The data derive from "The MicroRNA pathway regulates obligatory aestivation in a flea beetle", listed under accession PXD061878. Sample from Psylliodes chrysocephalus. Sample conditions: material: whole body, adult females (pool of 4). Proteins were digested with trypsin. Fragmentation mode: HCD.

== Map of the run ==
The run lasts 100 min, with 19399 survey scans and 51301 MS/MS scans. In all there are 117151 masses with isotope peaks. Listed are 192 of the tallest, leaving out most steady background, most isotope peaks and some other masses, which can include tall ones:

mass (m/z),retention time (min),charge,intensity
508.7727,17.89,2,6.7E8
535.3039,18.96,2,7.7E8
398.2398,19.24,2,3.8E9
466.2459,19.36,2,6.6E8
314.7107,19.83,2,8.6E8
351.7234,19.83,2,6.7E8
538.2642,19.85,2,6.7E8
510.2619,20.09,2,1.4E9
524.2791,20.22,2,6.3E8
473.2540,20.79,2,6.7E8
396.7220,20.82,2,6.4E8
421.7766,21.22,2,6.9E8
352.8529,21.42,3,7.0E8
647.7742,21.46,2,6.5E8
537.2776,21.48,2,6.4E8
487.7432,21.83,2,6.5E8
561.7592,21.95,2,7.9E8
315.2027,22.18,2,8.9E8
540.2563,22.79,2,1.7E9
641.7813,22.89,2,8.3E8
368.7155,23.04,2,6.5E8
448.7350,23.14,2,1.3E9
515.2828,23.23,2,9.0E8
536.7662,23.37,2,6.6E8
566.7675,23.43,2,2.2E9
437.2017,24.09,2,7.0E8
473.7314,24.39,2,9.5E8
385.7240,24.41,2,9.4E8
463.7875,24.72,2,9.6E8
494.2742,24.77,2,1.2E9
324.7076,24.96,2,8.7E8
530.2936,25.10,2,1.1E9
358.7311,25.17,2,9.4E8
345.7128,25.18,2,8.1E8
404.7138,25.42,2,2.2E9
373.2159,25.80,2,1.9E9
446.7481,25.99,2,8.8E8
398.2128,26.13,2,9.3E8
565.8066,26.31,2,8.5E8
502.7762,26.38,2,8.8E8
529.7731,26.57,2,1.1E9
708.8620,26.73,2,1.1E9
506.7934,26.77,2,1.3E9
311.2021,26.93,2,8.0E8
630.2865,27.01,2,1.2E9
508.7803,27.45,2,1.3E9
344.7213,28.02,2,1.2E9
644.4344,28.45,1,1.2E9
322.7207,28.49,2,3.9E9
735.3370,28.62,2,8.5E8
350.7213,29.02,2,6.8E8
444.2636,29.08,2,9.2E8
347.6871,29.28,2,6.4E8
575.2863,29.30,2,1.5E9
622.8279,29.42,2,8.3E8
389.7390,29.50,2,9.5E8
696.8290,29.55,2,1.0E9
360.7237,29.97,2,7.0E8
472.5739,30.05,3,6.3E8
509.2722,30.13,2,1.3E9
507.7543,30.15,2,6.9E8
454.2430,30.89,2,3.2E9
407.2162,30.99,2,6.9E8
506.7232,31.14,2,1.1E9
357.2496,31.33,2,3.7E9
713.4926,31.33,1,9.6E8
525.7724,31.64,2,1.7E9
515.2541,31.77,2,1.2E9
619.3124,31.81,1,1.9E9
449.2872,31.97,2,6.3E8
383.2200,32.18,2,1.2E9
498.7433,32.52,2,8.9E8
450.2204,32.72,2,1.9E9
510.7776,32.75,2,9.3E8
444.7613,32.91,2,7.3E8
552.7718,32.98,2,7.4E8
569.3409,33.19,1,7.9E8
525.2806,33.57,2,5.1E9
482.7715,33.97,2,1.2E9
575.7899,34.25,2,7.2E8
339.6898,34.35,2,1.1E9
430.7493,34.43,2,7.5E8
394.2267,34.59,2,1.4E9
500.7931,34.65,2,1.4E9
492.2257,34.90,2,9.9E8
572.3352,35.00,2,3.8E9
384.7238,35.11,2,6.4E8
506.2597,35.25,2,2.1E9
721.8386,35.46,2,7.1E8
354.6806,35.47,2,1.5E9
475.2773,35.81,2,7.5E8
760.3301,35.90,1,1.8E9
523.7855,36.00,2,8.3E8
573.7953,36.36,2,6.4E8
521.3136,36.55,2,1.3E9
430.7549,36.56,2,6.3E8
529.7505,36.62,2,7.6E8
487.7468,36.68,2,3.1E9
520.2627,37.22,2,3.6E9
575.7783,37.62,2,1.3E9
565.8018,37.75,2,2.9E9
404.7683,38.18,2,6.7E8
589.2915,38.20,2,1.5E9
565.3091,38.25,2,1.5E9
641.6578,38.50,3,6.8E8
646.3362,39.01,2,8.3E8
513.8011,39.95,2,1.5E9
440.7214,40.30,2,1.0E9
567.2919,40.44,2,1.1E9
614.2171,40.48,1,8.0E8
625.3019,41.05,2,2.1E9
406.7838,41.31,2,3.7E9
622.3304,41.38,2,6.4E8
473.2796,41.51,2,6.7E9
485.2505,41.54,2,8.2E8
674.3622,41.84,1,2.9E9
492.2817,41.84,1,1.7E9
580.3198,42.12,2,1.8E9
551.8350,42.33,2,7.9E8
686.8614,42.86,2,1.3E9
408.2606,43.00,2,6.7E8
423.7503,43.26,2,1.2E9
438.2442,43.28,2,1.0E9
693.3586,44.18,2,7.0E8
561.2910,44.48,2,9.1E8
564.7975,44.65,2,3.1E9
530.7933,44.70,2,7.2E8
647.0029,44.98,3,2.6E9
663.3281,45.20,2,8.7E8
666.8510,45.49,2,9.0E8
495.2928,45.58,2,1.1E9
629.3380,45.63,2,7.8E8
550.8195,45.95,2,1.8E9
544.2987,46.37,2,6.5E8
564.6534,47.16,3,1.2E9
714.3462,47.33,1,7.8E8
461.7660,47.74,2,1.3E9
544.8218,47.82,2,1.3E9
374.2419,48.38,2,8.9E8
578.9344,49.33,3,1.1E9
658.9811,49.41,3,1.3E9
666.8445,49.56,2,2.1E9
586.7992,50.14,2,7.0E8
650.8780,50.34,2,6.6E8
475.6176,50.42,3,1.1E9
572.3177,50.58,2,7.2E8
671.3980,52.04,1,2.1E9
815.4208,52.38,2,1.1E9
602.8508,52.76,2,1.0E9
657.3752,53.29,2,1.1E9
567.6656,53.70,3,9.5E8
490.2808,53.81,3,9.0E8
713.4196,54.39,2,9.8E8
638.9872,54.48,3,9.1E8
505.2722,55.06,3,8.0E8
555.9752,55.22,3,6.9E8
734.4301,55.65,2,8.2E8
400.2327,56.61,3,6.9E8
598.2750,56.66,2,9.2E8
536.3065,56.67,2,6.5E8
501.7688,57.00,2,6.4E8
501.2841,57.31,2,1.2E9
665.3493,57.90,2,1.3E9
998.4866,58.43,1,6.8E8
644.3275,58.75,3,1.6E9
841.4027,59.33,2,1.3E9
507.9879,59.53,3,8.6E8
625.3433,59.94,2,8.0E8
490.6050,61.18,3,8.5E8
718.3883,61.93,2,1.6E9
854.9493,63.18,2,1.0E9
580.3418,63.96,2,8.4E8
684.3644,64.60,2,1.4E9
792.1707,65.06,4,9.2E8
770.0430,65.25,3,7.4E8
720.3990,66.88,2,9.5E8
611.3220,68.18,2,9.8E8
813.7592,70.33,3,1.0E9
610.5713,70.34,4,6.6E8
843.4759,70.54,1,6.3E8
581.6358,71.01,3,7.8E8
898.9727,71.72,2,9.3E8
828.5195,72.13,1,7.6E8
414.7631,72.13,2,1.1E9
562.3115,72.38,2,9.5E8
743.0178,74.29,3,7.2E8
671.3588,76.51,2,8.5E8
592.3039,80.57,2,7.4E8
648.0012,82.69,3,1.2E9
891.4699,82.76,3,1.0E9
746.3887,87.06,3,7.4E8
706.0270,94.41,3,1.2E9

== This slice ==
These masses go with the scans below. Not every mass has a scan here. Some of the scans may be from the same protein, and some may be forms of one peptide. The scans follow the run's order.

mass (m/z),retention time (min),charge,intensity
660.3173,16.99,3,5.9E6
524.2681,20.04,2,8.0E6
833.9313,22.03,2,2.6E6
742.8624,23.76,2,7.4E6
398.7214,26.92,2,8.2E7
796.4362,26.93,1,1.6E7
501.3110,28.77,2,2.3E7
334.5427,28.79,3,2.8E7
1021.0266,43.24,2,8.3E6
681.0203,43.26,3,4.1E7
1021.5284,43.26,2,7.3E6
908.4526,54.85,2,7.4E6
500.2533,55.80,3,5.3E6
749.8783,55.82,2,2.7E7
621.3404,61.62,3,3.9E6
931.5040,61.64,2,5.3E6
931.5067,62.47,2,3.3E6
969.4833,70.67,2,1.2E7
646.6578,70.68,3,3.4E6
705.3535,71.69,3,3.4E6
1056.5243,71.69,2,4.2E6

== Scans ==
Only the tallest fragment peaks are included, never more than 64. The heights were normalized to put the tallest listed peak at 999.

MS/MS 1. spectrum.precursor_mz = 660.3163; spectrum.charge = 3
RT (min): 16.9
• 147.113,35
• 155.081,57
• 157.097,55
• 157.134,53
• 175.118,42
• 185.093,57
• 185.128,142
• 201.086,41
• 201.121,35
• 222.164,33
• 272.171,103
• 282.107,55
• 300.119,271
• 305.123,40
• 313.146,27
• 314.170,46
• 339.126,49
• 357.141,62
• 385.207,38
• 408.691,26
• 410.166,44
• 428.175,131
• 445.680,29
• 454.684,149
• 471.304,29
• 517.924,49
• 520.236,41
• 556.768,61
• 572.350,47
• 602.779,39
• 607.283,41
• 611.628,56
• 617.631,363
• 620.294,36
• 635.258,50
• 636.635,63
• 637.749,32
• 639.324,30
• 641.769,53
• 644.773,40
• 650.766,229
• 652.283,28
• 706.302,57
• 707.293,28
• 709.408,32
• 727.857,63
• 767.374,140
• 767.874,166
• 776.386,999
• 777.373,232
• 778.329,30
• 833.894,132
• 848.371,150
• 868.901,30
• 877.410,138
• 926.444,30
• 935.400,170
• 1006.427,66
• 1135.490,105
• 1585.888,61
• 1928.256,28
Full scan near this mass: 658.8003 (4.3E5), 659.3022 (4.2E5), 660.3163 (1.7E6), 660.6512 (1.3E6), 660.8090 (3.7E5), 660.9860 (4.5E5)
Shortlist:
* AGPSDPSEQTNWHTAKPR | firm, 99%
Peak annotations: 175.118 -> y1; 272.171 -> y2; 282.107 -> internal-PSD-H2O; 300.119 -> internal-PSD; 313.146 -> b4; 357.141 -> internal-GPSD; 410.166 -> b5-H2O; 428.175 -> b5; 471.304 -> y4; 572.350 -> y5; 617.631 -> y16^3; 636.635 -> y17^3; 709.408 -> y6; 727.857 -> y12^2; 767.374 -> y13-H2O^2; 767.874 -> y13-NH3^2; 776.386 -> y13^2; 833.894 -> y14^2; 868.901 -> y15-NH3^2; 877.410 -> y15^2
Probably mixed in: LAEASAAADESER (2+), giving 185.128 -> b2; 314.170 -> b3; 385.207 -> b4; 520.236 -> y4; 635.258 -> y5; 706.302 -> y6; 848.371 -> y8; 935.400 -> y9

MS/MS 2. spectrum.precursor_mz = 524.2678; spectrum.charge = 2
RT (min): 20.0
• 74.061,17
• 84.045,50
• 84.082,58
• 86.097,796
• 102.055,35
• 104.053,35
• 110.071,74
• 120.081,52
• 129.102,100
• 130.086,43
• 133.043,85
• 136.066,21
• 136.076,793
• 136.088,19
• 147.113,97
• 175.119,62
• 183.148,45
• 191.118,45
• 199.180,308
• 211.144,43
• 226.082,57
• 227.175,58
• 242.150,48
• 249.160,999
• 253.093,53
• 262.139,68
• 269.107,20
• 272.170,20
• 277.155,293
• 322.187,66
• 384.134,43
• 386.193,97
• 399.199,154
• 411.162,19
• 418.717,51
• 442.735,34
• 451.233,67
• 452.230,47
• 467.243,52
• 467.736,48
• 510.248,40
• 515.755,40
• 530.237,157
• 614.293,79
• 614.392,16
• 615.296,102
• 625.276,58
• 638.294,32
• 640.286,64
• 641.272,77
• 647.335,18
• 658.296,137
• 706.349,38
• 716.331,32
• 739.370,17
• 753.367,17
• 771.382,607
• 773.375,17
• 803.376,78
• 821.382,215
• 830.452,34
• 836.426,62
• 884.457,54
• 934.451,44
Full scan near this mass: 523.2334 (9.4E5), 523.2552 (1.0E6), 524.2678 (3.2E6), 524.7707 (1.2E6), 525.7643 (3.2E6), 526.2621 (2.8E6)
Shortlist:
* YIIQMHDK | firm, 99%
Peak annotations: 84.045 -> immonium Q-NH3; 84.082 -> immonium K-NH3; 86.097 -> immonium L/I; 104.053 -> immonium M; 110.071 -> immonium H; 129.102 -> y1-H2O; 130.086 -> y1-NH3; 136.076 -> immonium Y; 147.113 -> y1; 199.180 -> internal-II-CO; 227.175 -> internal-II; 242.150 -> internal-IQ; 249.160 -> a2; 253.093 -> internal-HD; 262.139 -> y2; 269.107 -> internal-MH; 277.155 -> b2; 384.134 -> internal-MHD; 386.193 -> y6^2; 399.199 -> y3; 442.735 -> y7^2; 510.248 -> internal-IQMH; 515.755 -> precursor-NH3^2; 530.237 -> y4; 640.286 -> y5-H2O; 641.272 -> y5-NH3; 658.296 -> y5; 753.367 -> y6-H2O; 771.382 -> y6; 884.457 -> y7

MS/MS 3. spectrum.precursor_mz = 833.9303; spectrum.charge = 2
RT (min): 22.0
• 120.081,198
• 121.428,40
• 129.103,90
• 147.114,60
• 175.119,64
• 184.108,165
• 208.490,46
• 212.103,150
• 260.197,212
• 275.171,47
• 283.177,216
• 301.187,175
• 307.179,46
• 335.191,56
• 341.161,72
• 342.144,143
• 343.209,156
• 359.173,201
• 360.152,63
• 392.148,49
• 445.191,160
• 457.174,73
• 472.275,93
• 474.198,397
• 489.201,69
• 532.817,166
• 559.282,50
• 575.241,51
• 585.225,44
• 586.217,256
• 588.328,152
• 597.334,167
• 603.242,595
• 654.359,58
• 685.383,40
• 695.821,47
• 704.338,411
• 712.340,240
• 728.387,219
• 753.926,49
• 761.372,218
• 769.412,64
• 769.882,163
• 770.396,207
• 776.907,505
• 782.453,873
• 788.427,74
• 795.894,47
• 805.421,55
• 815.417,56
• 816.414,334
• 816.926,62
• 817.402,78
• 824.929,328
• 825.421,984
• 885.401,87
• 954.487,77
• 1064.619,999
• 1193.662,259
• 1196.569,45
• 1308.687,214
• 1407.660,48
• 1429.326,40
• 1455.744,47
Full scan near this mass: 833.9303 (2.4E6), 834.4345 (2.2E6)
Shortlist:
* NPFDEPGKPGRPDLK | firm, 99%
Peak annotations: 120.081 -> immonium F; 129.103 -> y1-H2O; 147.114 -> y1; 184.108 -> a2; 212.103 -> b2; 260.197 -> y2; 283.177 -> internal-PGK; 341.161 -> b3-H2O; 342.144 -> b3-NH3; 359.173 -> b3; 457.174 -> b4-NH3; 472.275 -> y4; 474.198 -> b4; 489.201 -> internal-PFDE; 532.817 -> y10^2; 575.241 -> a5; 585.225 -> b5-H2O; 586.217 -> b5-NH3; 588.328 -> y11-H2O^2; 597.334 -> y11^2; 603.242 -> b5; 695.821 -> b13-NH3^2; 704.338 -> b13^2; 728.387 -> y13^2; 776.907 -> y14^2; 782.453 -> y7; 824.929 -> precursor-H2O^2; 825.421 -> precursor-NH3^2; 885.401 -> b8; 1064.619 -> y10; 1193.662 -> y11; 1308.687 -> y12; 1407.660 -> b13; 1455.744 -> y13

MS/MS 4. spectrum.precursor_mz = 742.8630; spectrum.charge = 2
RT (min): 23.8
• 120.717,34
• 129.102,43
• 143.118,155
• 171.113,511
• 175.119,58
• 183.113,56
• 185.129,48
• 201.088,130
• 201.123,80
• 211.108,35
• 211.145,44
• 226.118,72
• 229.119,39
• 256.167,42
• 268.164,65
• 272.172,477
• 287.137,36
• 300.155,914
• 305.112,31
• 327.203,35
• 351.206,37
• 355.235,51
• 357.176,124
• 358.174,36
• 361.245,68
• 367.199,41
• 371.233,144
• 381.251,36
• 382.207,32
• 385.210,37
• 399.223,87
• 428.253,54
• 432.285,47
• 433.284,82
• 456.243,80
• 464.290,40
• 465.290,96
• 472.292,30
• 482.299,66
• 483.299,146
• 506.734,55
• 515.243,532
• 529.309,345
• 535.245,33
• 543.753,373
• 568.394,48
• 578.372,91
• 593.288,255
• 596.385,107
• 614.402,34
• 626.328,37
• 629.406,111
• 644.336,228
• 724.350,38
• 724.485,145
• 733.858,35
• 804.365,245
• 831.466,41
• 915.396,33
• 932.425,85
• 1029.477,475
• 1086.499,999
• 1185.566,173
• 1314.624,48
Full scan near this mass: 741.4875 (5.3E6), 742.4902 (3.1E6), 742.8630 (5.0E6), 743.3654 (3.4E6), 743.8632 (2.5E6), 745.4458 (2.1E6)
Shortlist:
* VAEVGPQC[Carbamidomethyl]N[Deamidated]GTVPR | firm, 99%
Peak annotations: 143.118 -> a2; 171.113 -> b2; 175.119 -> y1; 183.113 -> internal-TV-H2O; 201.088 -> internal-AE; 201.123 -> internal-TV; 211.108 -> internal-EV-H2O; 226.118 -> internal-PQ; 229.119 -> internal-EV; 272.172 -> y2; 300.155 -> b3; 357.176 -> internal-AEVG; 382.207 -> internal-VGPQ; 399.223 -> b4; 428.253 -> a5; 456.243 -> b5; 472.292 -> y4; 506.734 -> y9-NH3^2; 515.243 -> y9^2; 529.309 -> y5; 535.245 -> y10-NH3^2; 543.753 -> y10^2; 593.288 -> y11^2; 626.328 -> y6-H2O; 644.336 -> y6; 733.858 -> precursor-H2O^2; 804.365 -> y7; 915.396 -> y8-NH3; 932.425 -> y8; 1029.477 -> y9; 1086.499 -> y10; 1185.566 -> y11

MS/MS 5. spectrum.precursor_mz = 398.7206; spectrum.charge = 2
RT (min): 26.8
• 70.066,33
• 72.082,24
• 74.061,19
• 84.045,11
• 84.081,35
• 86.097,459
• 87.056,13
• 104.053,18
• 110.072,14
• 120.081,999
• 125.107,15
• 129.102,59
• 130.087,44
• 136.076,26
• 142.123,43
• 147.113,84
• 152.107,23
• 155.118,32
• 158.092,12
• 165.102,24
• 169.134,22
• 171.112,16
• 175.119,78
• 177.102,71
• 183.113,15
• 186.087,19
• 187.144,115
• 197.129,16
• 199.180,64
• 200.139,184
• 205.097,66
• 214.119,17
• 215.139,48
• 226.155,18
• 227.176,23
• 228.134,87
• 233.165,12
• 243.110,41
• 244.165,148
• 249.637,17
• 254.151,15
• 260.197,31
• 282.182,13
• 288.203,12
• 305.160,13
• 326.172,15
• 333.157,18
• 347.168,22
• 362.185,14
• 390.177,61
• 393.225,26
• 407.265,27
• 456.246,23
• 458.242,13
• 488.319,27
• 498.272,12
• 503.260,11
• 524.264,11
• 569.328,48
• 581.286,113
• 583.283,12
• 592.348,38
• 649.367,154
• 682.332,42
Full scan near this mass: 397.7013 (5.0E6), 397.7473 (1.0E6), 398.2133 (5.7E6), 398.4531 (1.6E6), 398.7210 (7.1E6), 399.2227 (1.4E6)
Shortlist:
* FGGQFIK | firm, 98%
Peak annotations: 84.045 -> immonium Q-NH3; 84.081 -> immonium K-NH3; 86.097 -> immonium L/I; 120.081 -> immonium F; 129.102 -> y1-H2O; 130.087 -> y1-NH3; 147.113 -> y1; 158.092 -> internal-GQ-CO; 177.102 -> a2; 186.087 -> internal-GQ; 205.097 -> b2; 243.110 -> internal-GGQ; 260.197 -> y2; 333.157 -> internal-GQF; 362.185 -> a4; 390.177 -> b4; 407.265 -> y3; 592.348 -> y5; 649.367 -> y6

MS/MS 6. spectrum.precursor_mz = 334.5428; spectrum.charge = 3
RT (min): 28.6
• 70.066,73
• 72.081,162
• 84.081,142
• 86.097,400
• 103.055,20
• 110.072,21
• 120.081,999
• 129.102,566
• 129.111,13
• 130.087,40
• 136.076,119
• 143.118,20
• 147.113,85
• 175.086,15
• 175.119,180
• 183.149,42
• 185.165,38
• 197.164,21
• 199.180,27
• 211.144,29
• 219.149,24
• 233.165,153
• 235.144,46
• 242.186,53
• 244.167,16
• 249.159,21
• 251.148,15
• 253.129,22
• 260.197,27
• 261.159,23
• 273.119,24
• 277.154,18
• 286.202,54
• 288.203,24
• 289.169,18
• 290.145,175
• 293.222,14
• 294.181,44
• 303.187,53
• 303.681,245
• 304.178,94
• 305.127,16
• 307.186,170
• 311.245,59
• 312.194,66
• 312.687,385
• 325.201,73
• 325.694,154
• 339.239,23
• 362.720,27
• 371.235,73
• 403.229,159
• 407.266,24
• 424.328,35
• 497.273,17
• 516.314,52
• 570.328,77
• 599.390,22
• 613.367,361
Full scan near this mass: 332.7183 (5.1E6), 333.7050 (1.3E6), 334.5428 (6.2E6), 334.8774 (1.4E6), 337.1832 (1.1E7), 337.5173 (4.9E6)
Shortlist:
* FLKPLIDR | firm, 99%
Peak annotations: 70.066 -> immonium P; 84.081 -> immonium K-NH3; 86.097 -> immonium L/I; 120.081 -> immonium F; 175.119 -> y1; 183.149 -> internal-PL-CO; 211.144 -> internal-PL; 233.165 -> a2; 235.144 -> b4-NH3^2; 242.186 -> internal-LK; 261.159 -> b2; 273.119 -> y2-NH3; 290.145 -> y2; 307.186 -> y5^2; 339.239 -> internal-LKP; 362.720 -> y6-NH3^2; 371.235 -> y6^2; 403.229 -> y3; 516.314 -> y4; 599.390 -> b5; 613.367 -> y5

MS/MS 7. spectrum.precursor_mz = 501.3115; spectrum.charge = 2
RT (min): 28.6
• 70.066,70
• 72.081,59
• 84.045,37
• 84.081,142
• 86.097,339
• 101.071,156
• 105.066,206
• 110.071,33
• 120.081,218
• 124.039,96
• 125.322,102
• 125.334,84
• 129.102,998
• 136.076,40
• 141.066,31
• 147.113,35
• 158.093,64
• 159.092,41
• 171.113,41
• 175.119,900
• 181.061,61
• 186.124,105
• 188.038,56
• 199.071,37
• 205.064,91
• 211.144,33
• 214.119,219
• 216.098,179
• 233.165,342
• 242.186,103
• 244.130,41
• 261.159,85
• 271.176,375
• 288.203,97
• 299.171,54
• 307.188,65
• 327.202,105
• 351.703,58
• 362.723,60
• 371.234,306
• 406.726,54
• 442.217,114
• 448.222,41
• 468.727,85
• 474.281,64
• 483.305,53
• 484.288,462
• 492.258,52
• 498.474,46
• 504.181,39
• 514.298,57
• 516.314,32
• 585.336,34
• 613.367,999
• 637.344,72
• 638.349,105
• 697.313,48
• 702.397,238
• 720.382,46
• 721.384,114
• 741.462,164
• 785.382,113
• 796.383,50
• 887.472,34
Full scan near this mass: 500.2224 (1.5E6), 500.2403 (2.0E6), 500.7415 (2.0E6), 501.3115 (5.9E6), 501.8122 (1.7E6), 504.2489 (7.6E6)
The same neutral mass as scan 6, in a different charge state and at about the same time. Recurring here: scan 6's b2, y1, y4, y5, y5^2 and y6^2.
Shortlist:
* FLKPLIDR | good, 90%
Peak annotations: 70.066 -> immonium P; 84.081 -> immonium K-NH3; 86.097 -> immonium L/I; 120.081 -> immonium F; 158.093 -> y1-NH3; 175.119 -> y1; 233.165 -> a2; 261.159 -> b2; 307.188 -> y5^2; 362.723 -> y6-NH3^2; 371.234 -> y6^2; 516.314 -> y4; 613.367 -> y5; 741.462 -> y6

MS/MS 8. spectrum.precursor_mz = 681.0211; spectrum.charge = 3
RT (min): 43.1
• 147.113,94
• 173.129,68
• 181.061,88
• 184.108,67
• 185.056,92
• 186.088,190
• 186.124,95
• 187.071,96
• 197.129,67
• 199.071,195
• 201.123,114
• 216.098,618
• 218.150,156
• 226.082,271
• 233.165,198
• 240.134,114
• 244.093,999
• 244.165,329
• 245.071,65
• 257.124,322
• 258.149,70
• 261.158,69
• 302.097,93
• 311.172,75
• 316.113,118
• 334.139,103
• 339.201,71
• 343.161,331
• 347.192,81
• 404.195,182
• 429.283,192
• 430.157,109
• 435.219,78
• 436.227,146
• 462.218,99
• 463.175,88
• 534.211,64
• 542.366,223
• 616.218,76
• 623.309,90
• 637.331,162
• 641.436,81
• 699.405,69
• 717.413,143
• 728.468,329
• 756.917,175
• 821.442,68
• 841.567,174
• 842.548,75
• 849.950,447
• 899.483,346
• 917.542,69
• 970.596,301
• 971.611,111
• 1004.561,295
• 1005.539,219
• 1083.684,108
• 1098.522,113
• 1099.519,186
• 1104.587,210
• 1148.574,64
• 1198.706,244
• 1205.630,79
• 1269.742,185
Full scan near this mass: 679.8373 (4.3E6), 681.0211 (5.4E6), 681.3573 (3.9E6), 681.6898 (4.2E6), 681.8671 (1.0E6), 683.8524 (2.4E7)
Shortlist:
* NEVGEDQADIEISVLGKPK | firm, 99%
Peak annotations: 147.113 -> y1; 173.129 -> internal-IS-CO; 186.124 -> internal-GK; 187.071 -> internal-GE; 201.123 -> internal-IS; 216.098 -> a2; 226.082 -> b2-H2O; 244.093 -> b2; 244.165 -> y2; 302.097 -> internal-GED; 343.161 -> b3; 429.283 -> y4; 430.157 -> internal-GEDQ; 542.366 -> y5; 641.436 -> y6; 699.405 -> y13^2; 728.468 -> y7; 756.917 -> y14^2; 821.442 -> y15^2; 849.950 -> y16^2; 899.483 -> y17^2; 970.596 -> y9; 1083.684 -> y10; 1198.706 -> y11; 1269.742 -> y12

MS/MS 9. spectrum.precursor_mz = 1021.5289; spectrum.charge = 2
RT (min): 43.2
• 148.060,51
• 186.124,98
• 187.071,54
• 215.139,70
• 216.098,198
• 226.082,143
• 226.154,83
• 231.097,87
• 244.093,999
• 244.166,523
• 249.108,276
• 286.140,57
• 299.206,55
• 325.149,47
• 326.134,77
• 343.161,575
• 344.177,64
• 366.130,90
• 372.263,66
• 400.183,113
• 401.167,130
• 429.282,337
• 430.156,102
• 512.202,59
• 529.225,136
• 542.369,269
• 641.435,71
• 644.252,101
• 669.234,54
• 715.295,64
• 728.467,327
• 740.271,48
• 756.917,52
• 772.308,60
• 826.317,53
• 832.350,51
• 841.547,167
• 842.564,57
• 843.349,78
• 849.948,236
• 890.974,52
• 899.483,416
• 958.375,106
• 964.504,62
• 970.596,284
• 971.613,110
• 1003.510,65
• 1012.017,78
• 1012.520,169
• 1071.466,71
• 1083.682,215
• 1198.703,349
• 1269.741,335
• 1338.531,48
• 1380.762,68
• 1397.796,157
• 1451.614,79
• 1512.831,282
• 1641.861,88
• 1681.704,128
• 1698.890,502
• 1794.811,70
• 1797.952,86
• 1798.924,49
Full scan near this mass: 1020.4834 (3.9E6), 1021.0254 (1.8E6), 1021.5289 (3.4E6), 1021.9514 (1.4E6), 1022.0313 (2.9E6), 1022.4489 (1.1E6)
Shortlist:
* NEVGEDQADIEISVLGKPK isolated at M+1 | firm, 99%
Peak annotations: 186.124 -> internal-GK; 187.071 -> internal-GE; 216.098 -> a2; 226.082 -> b2-H2O; 226.154 -> y2-H2O; 244.093 -> b2; 244.166 -> y2; 286.140 -> internal-EVG; 299.206 -> internal-LGK; 325.149 -> b3-H2O; 326.134 -> b3-NH3; 343.161 -> b3; 372.263 -> y3; 400.183 -> b4; 401.167 -> internal-VGED; 429.282 -> y4; 430.156 -> internal-GEDQ; 512.202 -> b5-NH3; 529.225 -> b5; 542.369 -> y5; 641.435 -> y6; 644.252 -> b6; 728.467 -> y7; 756.917 -> y14^2; 772.308 -> b7; 826.317 -> b8-NH3; 841.547 -> y8; 843.349 -> b8; 849.948 -> y16^2; 890.974 -> y17-NH3^2; 899.483 -> y17^2; 958.375 -> b9; 970.596 -> y9; 1012.017 -> precursor-H2O^2; 1012.520 -> precursor-NH3^2; 1071.466 -> b10; 1083.682 -> y10; 1198.703 -> y11; 1269.741 -> y12; 1380.762 -> y13-NH3; 1397.796 -> y13; 1512.831 -> y14; 1641.861 -> y15; 1698.890 -> y16; 1797.952 -> y17

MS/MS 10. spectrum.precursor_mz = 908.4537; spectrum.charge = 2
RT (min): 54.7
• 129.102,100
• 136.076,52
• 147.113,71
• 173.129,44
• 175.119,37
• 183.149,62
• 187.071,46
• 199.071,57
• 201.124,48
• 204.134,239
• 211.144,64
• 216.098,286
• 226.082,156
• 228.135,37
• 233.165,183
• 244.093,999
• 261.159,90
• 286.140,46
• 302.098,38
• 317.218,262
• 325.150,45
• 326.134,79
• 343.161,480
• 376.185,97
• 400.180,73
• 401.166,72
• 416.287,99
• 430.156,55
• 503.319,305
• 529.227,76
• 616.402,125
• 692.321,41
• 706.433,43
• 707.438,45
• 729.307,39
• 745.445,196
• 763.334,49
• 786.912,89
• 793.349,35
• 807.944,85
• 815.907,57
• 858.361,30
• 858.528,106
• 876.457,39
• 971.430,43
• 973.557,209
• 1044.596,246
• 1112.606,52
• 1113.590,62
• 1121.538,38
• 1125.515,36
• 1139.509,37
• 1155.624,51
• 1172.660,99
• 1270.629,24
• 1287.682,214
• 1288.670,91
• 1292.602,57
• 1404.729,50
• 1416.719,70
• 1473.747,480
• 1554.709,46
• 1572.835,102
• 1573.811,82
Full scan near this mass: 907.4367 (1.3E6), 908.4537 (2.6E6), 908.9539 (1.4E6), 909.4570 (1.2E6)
Compared with scan 8, this peptide measures about 225.15 Da lighter. Shared peaks include that scan's b2, b3 and y1. Shifted by that mass: scan 8's y4 to 204.134 (y2 here), y5 to 317.218 (y3 here), y6 to 416.287 (y4 here), y7 to 503.319 (y5 here), y9 to 745.445 (y7 here).
Shortlist:
* NEVGEDQADIEISVLGK | firm, 99%
Peak annotations: 129.102 -> y1-H2O; 147.113 -> y1; 173.129 -> internal-IS-CO; 187.071 -> internal-GE; 201.124 -> internal-IS; 204.134 -> y2; 216.098 -> a2; 226.082 -> b2-H2O; 244.093 -> b2; 286.140 -> internal-EVG; 302.098 -> internal-GED; 317.218 -> y3; 325.150 -> b3-H2O; 326.134 -> b3-NH3; 343.161 -> b3; 400.180 -> b4; 401.166 -> internal-VGED; 416.287 -> y4; 430.156 -> internal-GEDQ; 503.319 -> y5; 529.227 -> b5; 616.402 -> y6; 745.445 -> y7; 786.912 -> y15^2; 858.528 -> y8; 973.557 -> y9; 1044.596 -> y10; 1155.624 -> y11-NH3; 1172.660 -> y11; 1287.682 -> y12; 1416.719 -> y13; 1473.747 -> y14

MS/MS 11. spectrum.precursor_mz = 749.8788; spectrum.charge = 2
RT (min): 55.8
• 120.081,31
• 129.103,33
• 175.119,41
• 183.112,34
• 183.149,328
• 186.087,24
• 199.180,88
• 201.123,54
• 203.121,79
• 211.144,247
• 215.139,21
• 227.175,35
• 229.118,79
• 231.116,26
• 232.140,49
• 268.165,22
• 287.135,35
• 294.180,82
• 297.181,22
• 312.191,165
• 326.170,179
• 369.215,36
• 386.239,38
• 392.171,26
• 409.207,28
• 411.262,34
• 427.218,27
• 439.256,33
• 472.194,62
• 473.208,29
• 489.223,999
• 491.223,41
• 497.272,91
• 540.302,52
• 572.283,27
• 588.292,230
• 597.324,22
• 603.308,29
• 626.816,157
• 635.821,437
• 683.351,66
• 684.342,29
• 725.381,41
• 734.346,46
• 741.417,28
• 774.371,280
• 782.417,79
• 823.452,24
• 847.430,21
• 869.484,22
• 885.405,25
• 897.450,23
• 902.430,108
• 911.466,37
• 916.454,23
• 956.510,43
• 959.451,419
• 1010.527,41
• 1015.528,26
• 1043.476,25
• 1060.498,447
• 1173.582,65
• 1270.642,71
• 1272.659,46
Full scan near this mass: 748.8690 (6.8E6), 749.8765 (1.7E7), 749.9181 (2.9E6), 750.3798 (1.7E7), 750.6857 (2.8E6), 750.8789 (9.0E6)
Shortlist:
* LDPLTGQWVPC[Carbamidomethyl]GR | firm, 99%
Peak annotations: 175.119 -> y1; 183.149 -> internal-PL-CO; 186.087 -> internal-GQ; 201.123 -> a2; 211.144 -> internal-PL; 215.139 -> internal-LT; 229.118 -> b2; 232.140 -> y2; 287.135 -> internal-TGQ; 294.180 -> internal-PLT-H2O; 312.191 -> internal-PLT; 326.170 -> b3; 369.215 -> internal-PLTG; 392.171 -> y3; 411.262 -> a4; 427.218 -> internal-DPLT; 439.256 -> b4; 472.194 -> y4-NH3; 489.223 -> y4; 497.272 -> internal-PLTGQ; 540.302 -> b5; 588.292 -> y5; 597.324 -> b6; 626.816 -> y11-H2O^2; 635.821 -> y11^2; 683.351 -> internal-PLTGQW; 725.381 -> b7; 774.371 -> y6; 885.405 -> y7-NH3; 902.430 -> y7; 911.466 -> b8; 959.451 -> y8; 1010.527 -> b9; 1043.476 -> y9-NH3; 1060.498 -> y9; 1173.582 -> y10; 1270.642 -> y11

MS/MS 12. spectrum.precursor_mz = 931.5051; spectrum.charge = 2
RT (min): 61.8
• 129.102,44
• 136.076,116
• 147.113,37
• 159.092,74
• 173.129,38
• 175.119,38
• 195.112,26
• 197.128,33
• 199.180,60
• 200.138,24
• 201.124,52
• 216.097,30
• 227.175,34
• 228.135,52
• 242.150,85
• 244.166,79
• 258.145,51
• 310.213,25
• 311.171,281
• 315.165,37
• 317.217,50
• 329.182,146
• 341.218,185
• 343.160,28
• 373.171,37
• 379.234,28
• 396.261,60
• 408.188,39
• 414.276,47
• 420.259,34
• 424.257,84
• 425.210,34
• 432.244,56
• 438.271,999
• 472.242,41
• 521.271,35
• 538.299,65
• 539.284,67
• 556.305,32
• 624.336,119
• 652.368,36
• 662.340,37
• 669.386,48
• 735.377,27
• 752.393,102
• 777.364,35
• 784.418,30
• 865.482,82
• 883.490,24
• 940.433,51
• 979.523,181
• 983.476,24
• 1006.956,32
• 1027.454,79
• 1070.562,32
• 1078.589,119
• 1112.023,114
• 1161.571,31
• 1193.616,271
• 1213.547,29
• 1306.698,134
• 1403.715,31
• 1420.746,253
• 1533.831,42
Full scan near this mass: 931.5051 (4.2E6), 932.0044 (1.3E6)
Shortlist:
* AGLSINLDVNIQGEPPPK | firm, 99%
Peak annotations: 129.102 -> y1-H2O; 147.113 -> y1; 173.129 -> internal-LS-CO; 195.112 -> internal-PP; 200.138 -> internal-IN-CO; 201.124 -> internal-LS; 228.135 -> internal-IN; 242.150 -> b3; 244.166 -> y2; 258.145 -> internal-GLS; 311.171 -> b4-H2O; 315.165 -> internal-SIN; 329.182 -> b4; 341.218 -> y3; 343.160 -> internal-NLD; 420.259 -> y4-H2O; 424.257 -> b5-H2O; 438.271 -> y4; 538.299 -> b6-H2O; 539.284 -> b6-NH3; 556.305 -> b6; 624.336 -> y6; 652.368 -> b7-NH3; 669.386 -> b7; 752.393 -> y7; 784.418 -> b8; 865.482 -> y8; 883.490 -> b9; 979.523 -> y9; 1078.589 -> y10; 1193.616 -> y11; 1306.698 -> y12; 1403.715 -> y13-NH3; 1420.746 -> y13; 1533.831 -> y14

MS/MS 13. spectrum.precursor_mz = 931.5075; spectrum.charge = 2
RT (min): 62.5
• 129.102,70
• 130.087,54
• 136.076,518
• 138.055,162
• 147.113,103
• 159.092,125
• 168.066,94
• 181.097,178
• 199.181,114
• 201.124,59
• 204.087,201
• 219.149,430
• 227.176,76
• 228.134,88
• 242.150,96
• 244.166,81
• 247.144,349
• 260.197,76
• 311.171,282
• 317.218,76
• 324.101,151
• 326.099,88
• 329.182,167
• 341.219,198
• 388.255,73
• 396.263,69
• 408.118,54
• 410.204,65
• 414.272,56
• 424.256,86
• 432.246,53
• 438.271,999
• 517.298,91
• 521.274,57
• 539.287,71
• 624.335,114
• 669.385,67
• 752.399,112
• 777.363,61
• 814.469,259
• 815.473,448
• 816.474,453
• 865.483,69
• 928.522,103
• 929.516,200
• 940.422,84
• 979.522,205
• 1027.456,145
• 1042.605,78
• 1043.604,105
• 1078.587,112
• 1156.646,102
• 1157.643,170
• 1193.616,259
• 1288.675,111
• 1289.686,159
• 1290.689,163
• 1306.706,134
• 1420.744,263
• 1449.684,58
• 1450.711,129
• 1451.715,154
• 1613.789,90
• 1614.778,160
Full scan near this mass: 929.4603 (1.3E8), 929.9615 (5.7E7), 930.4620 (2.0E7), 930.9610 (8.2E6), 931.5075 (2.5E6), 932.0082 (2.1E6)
Same precursor as scan 12. Recurring here: that scan's y6, y7, y8, y9, y10, y11, y12 and y13.
Shortlist:
* AGLSINLDVNIQGEPPPK | firm, 99%
Peak annotations: 129.102 -> y1-H2O; 130.087 -> y1-NH3; 147.113 -> y1; 242.150 -> b3; 244.166 -> y2; 311.171 -> b4-H2O; 329.182 -> b4; 341.219 -> y3; 424.256 -> b5-H2O; 438.271 -> y4; 539.287 -> b6-NH3; 624.335 -> y6; 752.399 -> y7; 865.483 -> y8; 979.522 -> y9; 1078.587 -> y10; 1193.616 -> y11; 1306.706 -> y12; 1420.744 -> y13

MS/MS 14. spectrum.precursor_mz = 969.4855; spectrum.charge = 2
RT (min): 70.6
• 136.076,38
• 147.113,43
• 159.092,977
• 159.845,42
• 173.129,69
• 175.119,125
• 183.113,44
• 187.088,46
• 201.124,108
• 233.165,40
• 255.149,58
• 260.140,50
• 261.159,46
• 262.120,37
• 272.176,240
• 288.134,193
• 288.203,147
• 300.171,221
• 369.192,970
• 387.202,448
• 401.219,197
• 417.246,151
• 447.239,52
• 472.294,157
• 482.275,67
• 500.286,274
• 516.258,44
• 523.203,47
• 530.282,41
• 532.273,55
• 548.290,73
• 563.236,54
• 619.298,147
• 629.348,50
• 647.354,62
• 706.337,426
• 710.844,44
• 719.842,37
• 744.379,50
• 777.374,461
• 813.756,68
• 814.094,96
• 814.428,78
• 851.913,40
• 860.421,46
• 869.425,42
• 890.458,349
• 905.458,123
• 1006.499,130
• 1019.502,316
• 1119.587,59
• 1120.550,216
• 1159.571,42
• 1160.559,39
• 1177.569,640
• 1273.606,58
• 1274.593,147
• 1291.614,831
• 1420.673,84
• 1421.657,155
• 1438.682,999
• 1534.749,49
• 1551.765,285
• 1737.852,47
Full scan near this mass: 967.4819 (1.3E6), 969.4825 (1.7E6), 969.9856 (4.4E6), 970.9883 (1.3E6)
Shortlist:
* VTWLFNGTELASSDELR | firm, 99%
Peak annotations: 159.092 -> immonium W; 173.129 -> a2; 175.119 -> y1; 183.113 -> b2-H2O; 201.124 -> b2; 233.165 -> internal-LF-CO; 260.140 -> internal-TW-CO; 261.159 -> internal-LF; 262.120 -> internal-FN; 272.176 -> internal-WL-CO; 288.134 -> internal-TW; 288.203 -> y2; 300.171 -> internal-WL; 369.192 -> b3-H2O; 387.202 -> b3; 401.219 -> internal-TWL; 417.246 -> y3; 447.239 -> internal-WLF; 472.294 -> a4; 482.275 -> b4-H2O; 500.286 -> b4; 532.273 -> y4; 548.290 -> internal-TWLF; 619.298 -> y5; 629.348 -> b5-H2O; 647.354 -> b5; 706.337 -> y6; 710.844 -> y13-H2O^2; 719.842 -> y13^2; 777.374 -> y7; 860.421 -> y15-H2O^2; 869.425 -> y15^2; 890.458 -> y8; 1019.502 -> y9; 1120.550 -> y10; 1177.569 -> y11; 1273.606 -> y12-H2O; 1274.593 -> y12-NH3; 1291.614 -> y12; 1420.673 -> y13-H2O; 1421.657 -> y13-NH3; 1438.682 -> y13; 1534.749 -> y14-NH3; 1551.765 -> y14; 1737.852 -> y15

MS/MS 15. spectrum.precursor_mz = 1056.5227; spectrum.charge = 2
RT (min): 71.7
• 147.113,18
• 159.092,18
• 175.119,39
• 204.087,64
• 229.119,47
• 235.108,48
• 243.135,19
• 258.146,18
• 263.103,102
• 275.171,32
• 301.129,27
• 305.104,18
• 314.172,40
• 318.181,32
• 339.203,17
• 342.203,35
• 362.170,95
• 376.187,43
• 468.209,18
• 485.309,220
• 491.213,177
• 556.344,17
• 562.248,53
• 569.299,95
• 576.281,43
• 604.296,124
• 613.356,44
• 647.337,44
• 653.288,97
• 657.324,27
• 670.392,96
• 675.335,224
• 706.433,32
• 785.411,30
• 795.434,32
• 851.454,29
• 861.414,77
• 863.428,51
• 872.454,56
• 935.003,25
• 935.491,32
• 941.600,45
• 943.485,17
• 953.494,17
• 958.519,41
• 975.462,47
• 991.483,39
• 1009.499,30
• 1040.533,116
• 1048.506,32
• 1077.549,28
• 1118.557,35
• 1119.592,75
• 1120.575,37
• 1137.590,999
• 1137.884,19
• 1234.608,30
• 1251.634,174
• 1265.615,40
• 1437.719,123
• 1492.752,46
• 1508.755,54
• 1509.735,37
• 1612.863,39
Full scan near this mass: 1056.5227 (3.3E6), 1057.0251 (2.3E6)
Shortlist:
* DFVELAWNPPASDGGAPIQK | firm, 99%
Peak annotations: 147.113 -> y1; 159.092 -> immonium W; 229.119 -> internal-VE; 235.108 -> a2; 243.135 -> internal-EL; 258.146 -> y2-NH3; 263.103 -> b2; 275.171 -> y2; 301.129 -> internal-WN; 314.172 -> internal-ELA; 339.203 -> internal-PIQ; 342.203 -> internal-VEL; 362.170 -> b3; 376.187 -> internal-FVE; 468.209 -> internal-PPASD; 485.309 -> y4; 491.213 -> b4; 556.344 -> y5; 569.299 -> y12^2; 604.296 -> b5; 647.337 -> a6; 657.324 -> b6-H2O; 670.392 -> y7; 675.335 -> b6; 785.411 -> y8; 861.414 -> b7; 872.454 -> y9; 943.485 -> y10; 975.462 -> b8; 1040.533 -> y11; 1119.592 -> y12-H2O; 1120.575 -> y12-NH3; 1137.590 -> y12; 1234.608 -> y13-NH3; 1251.634 -> y13; 1437.719 -> y14; 1508.755 -> y15

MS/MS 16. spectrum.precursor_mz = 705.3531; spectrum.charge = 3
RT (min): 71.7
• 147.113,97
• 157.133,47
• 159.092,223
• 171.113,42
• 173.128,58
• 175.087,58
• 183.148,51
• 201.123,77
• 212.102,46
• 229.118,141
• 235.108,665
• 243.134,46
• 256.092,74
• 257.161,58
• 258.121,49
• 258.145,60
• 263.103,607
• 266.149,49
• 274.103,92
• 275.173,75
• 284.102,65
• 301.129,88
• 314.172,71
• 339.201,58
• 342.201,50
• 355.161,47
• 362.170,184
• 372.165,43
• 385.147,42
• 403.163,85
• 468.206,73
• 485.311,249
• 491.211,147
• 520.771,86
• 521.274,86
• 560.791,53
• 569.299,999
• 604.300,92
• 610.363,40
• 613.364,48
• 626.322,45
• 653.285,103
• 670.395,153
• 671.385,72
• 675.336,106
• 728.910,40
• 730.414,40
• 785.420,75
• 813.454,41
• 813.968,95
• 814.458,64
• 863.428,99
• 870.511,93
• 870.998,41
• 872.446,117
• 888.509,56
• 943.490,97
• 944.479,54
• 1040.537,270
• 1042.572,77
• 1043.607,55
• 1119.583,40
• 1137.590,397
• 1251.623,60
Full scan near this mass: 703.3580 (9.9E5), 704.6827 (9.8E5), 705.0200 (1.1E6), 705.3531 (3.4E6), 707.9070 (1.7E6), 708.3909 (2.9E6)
Shortlist:
* DFVELAWNPPASDGGAPIQK isolated at M+2 | firm, 99%
Peak annotations: 147.113 -> y1; 159.092 -> immonium W; 201.123 -> internal-VE-CO; 212.102 -> internal-NP; 229.118 -> internal-VE; 235.108 -> a2; 243.134 -> internal-EL; 256.092 -> internal-ASD-H2O; 257.161 -> y2-H2O; 258.145 -> y2-NH3; 263.103 -> b2; 266.149 -> internal-PPA; 274.103 -> internal-ASD; 275.173 -> y2; 301.129 -> internal-WN; 314.172 -> internal-ELA; 339.201 -> internal-PIQ; 342.201 -> internal-VEL; 362.170 -> b3; 372.165 -> internal-AWN; 468.206 -> internal-PPASD; 485.311 -> y4; 491.211 -> b4; 520.771 -> y11^2; 521.274 -> y11^2 isotope; 560.791 -> y12-NH3^2; 569.299 -> y12^2; 604.300 -> b5; 613.364 -> y6; 626.322 -> y13^2; 670.395 -> y7; 675.336 -> b6; 785.420 -> y8; 872.446 -> y9; 943.490 -> y10; 1040.537 -> y11; 1119.583 -> y12-H2O; 1137.590 -> y12; 1251.623 -> y13

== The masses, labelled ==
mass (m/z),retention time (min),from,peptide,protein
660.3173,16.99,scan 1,AGPSDPSEQTNWHTAKPR,non-specific serine/threonine protein kinase (A0A9P0CR31)
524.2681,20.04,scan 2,YIIQMHDK,non-specific serine/threonine protein kinase (A0A9P0CR31)
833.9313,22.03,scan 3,NPFDEPGKPGRPDLK,non-specific serine/threonine protein kinase (A0A9P0CR31)
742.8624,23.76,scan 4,VAEVGPQC[Carbamidomethyl]N[Deamidated]GTVPR,non-specific serine/threonine protein kinase (A0A9P0CR31)
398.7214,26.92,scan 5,FGGQFIK,non-specific serine/threonine protein kinase (A0A9P0CR31)
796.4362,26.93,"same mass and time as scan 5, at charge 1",FGGQFIK,non-specific serine/threonine protein kinase (A0A9P0CR31)
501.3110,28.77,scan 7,FLKPLIDR,non-specific serine/threonine protein kinase (A0A9P0CR31)
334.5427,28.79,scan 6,FLKPLIDR,non-specific serine/threonine protein kinase (A0A9P0CR31)
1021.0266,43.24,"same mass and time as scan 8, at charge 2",NEVGEDQADIEISVLGKPK,non-specific serine/threonine protein kinase (A0A9P0CR31)
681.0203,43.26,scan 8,NEVGEDQADIEISVLGKPK,non-specific serine/threonine protein kinase (A0A9P0CR31)
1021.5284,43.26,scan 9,NEVGEDQADIEISVLGKPK isolated at M+1,non-specific serine/threonine protein kinase (A0A9P0CR31)
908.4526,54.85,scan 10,NEVGEDQADIEISVLGK,non-specific serine/threonine protein kinase (A0A9P0CR31)
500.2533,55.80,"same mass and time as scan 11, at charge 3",LDPLTGQWVPC[Carbamidomethyl]GR,non-specific serine/threonine protein kinase (A0A9P0CR31)
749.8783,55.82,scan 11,LDPLTGQWVPC[Carbamidomethyl]GR,non-specific serine/threonine protein kinase (A0A9P0CR31)
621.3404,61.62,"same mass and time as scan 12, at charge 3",AGLSINLDVNIQGEPPPK,non-specific serine/threonine protein kinase (A0A9P0CR31)
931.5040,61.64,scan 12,AGLSINLDVNIQGEPPPK,non-specific serine/threonine protein kinase (A0A9P0CR31)
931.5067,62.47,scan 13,AGLSINLDVNIQGEPPPK,non-specific serine/threonine protein kinase (A0A9P0CR31)
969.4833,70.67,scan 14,VTWLFNGTELASSDELR,non-specific serine/threonine protein kinase (A0A9P0CR31)
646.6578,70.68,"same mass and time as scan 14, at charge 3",VTWLFNGTELASSDELR,non-specific serine/threonine protein kinase (A0A9P0CR31)
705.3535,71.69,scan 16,DFVELAWNPPASDGGAPIQK isolated at M+2,non-specific serine/threonine protein kinase (A0A9P0CR31)
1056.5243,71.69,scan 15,DFVELAWNPPASDGGAPIQK,non-specific serine/threonine protein kinase (A0A9P0CR31)

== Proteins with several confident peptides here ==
- Scans 1, 2, 3, 4, 5, 6, 7, 8, 9, 10, 11, 12, 13, 14, 15 and 16: 12 peptides of non-specific serine/threonine protein kinase (PSYICH_LOCUS4557, A0A9P0CR31). These scans cover residues 3402-3422, 3439-3464, 3474-3508, 3537-3555, 3594-3606, 3649-3663 and 3668-3695 of its 8904 residues.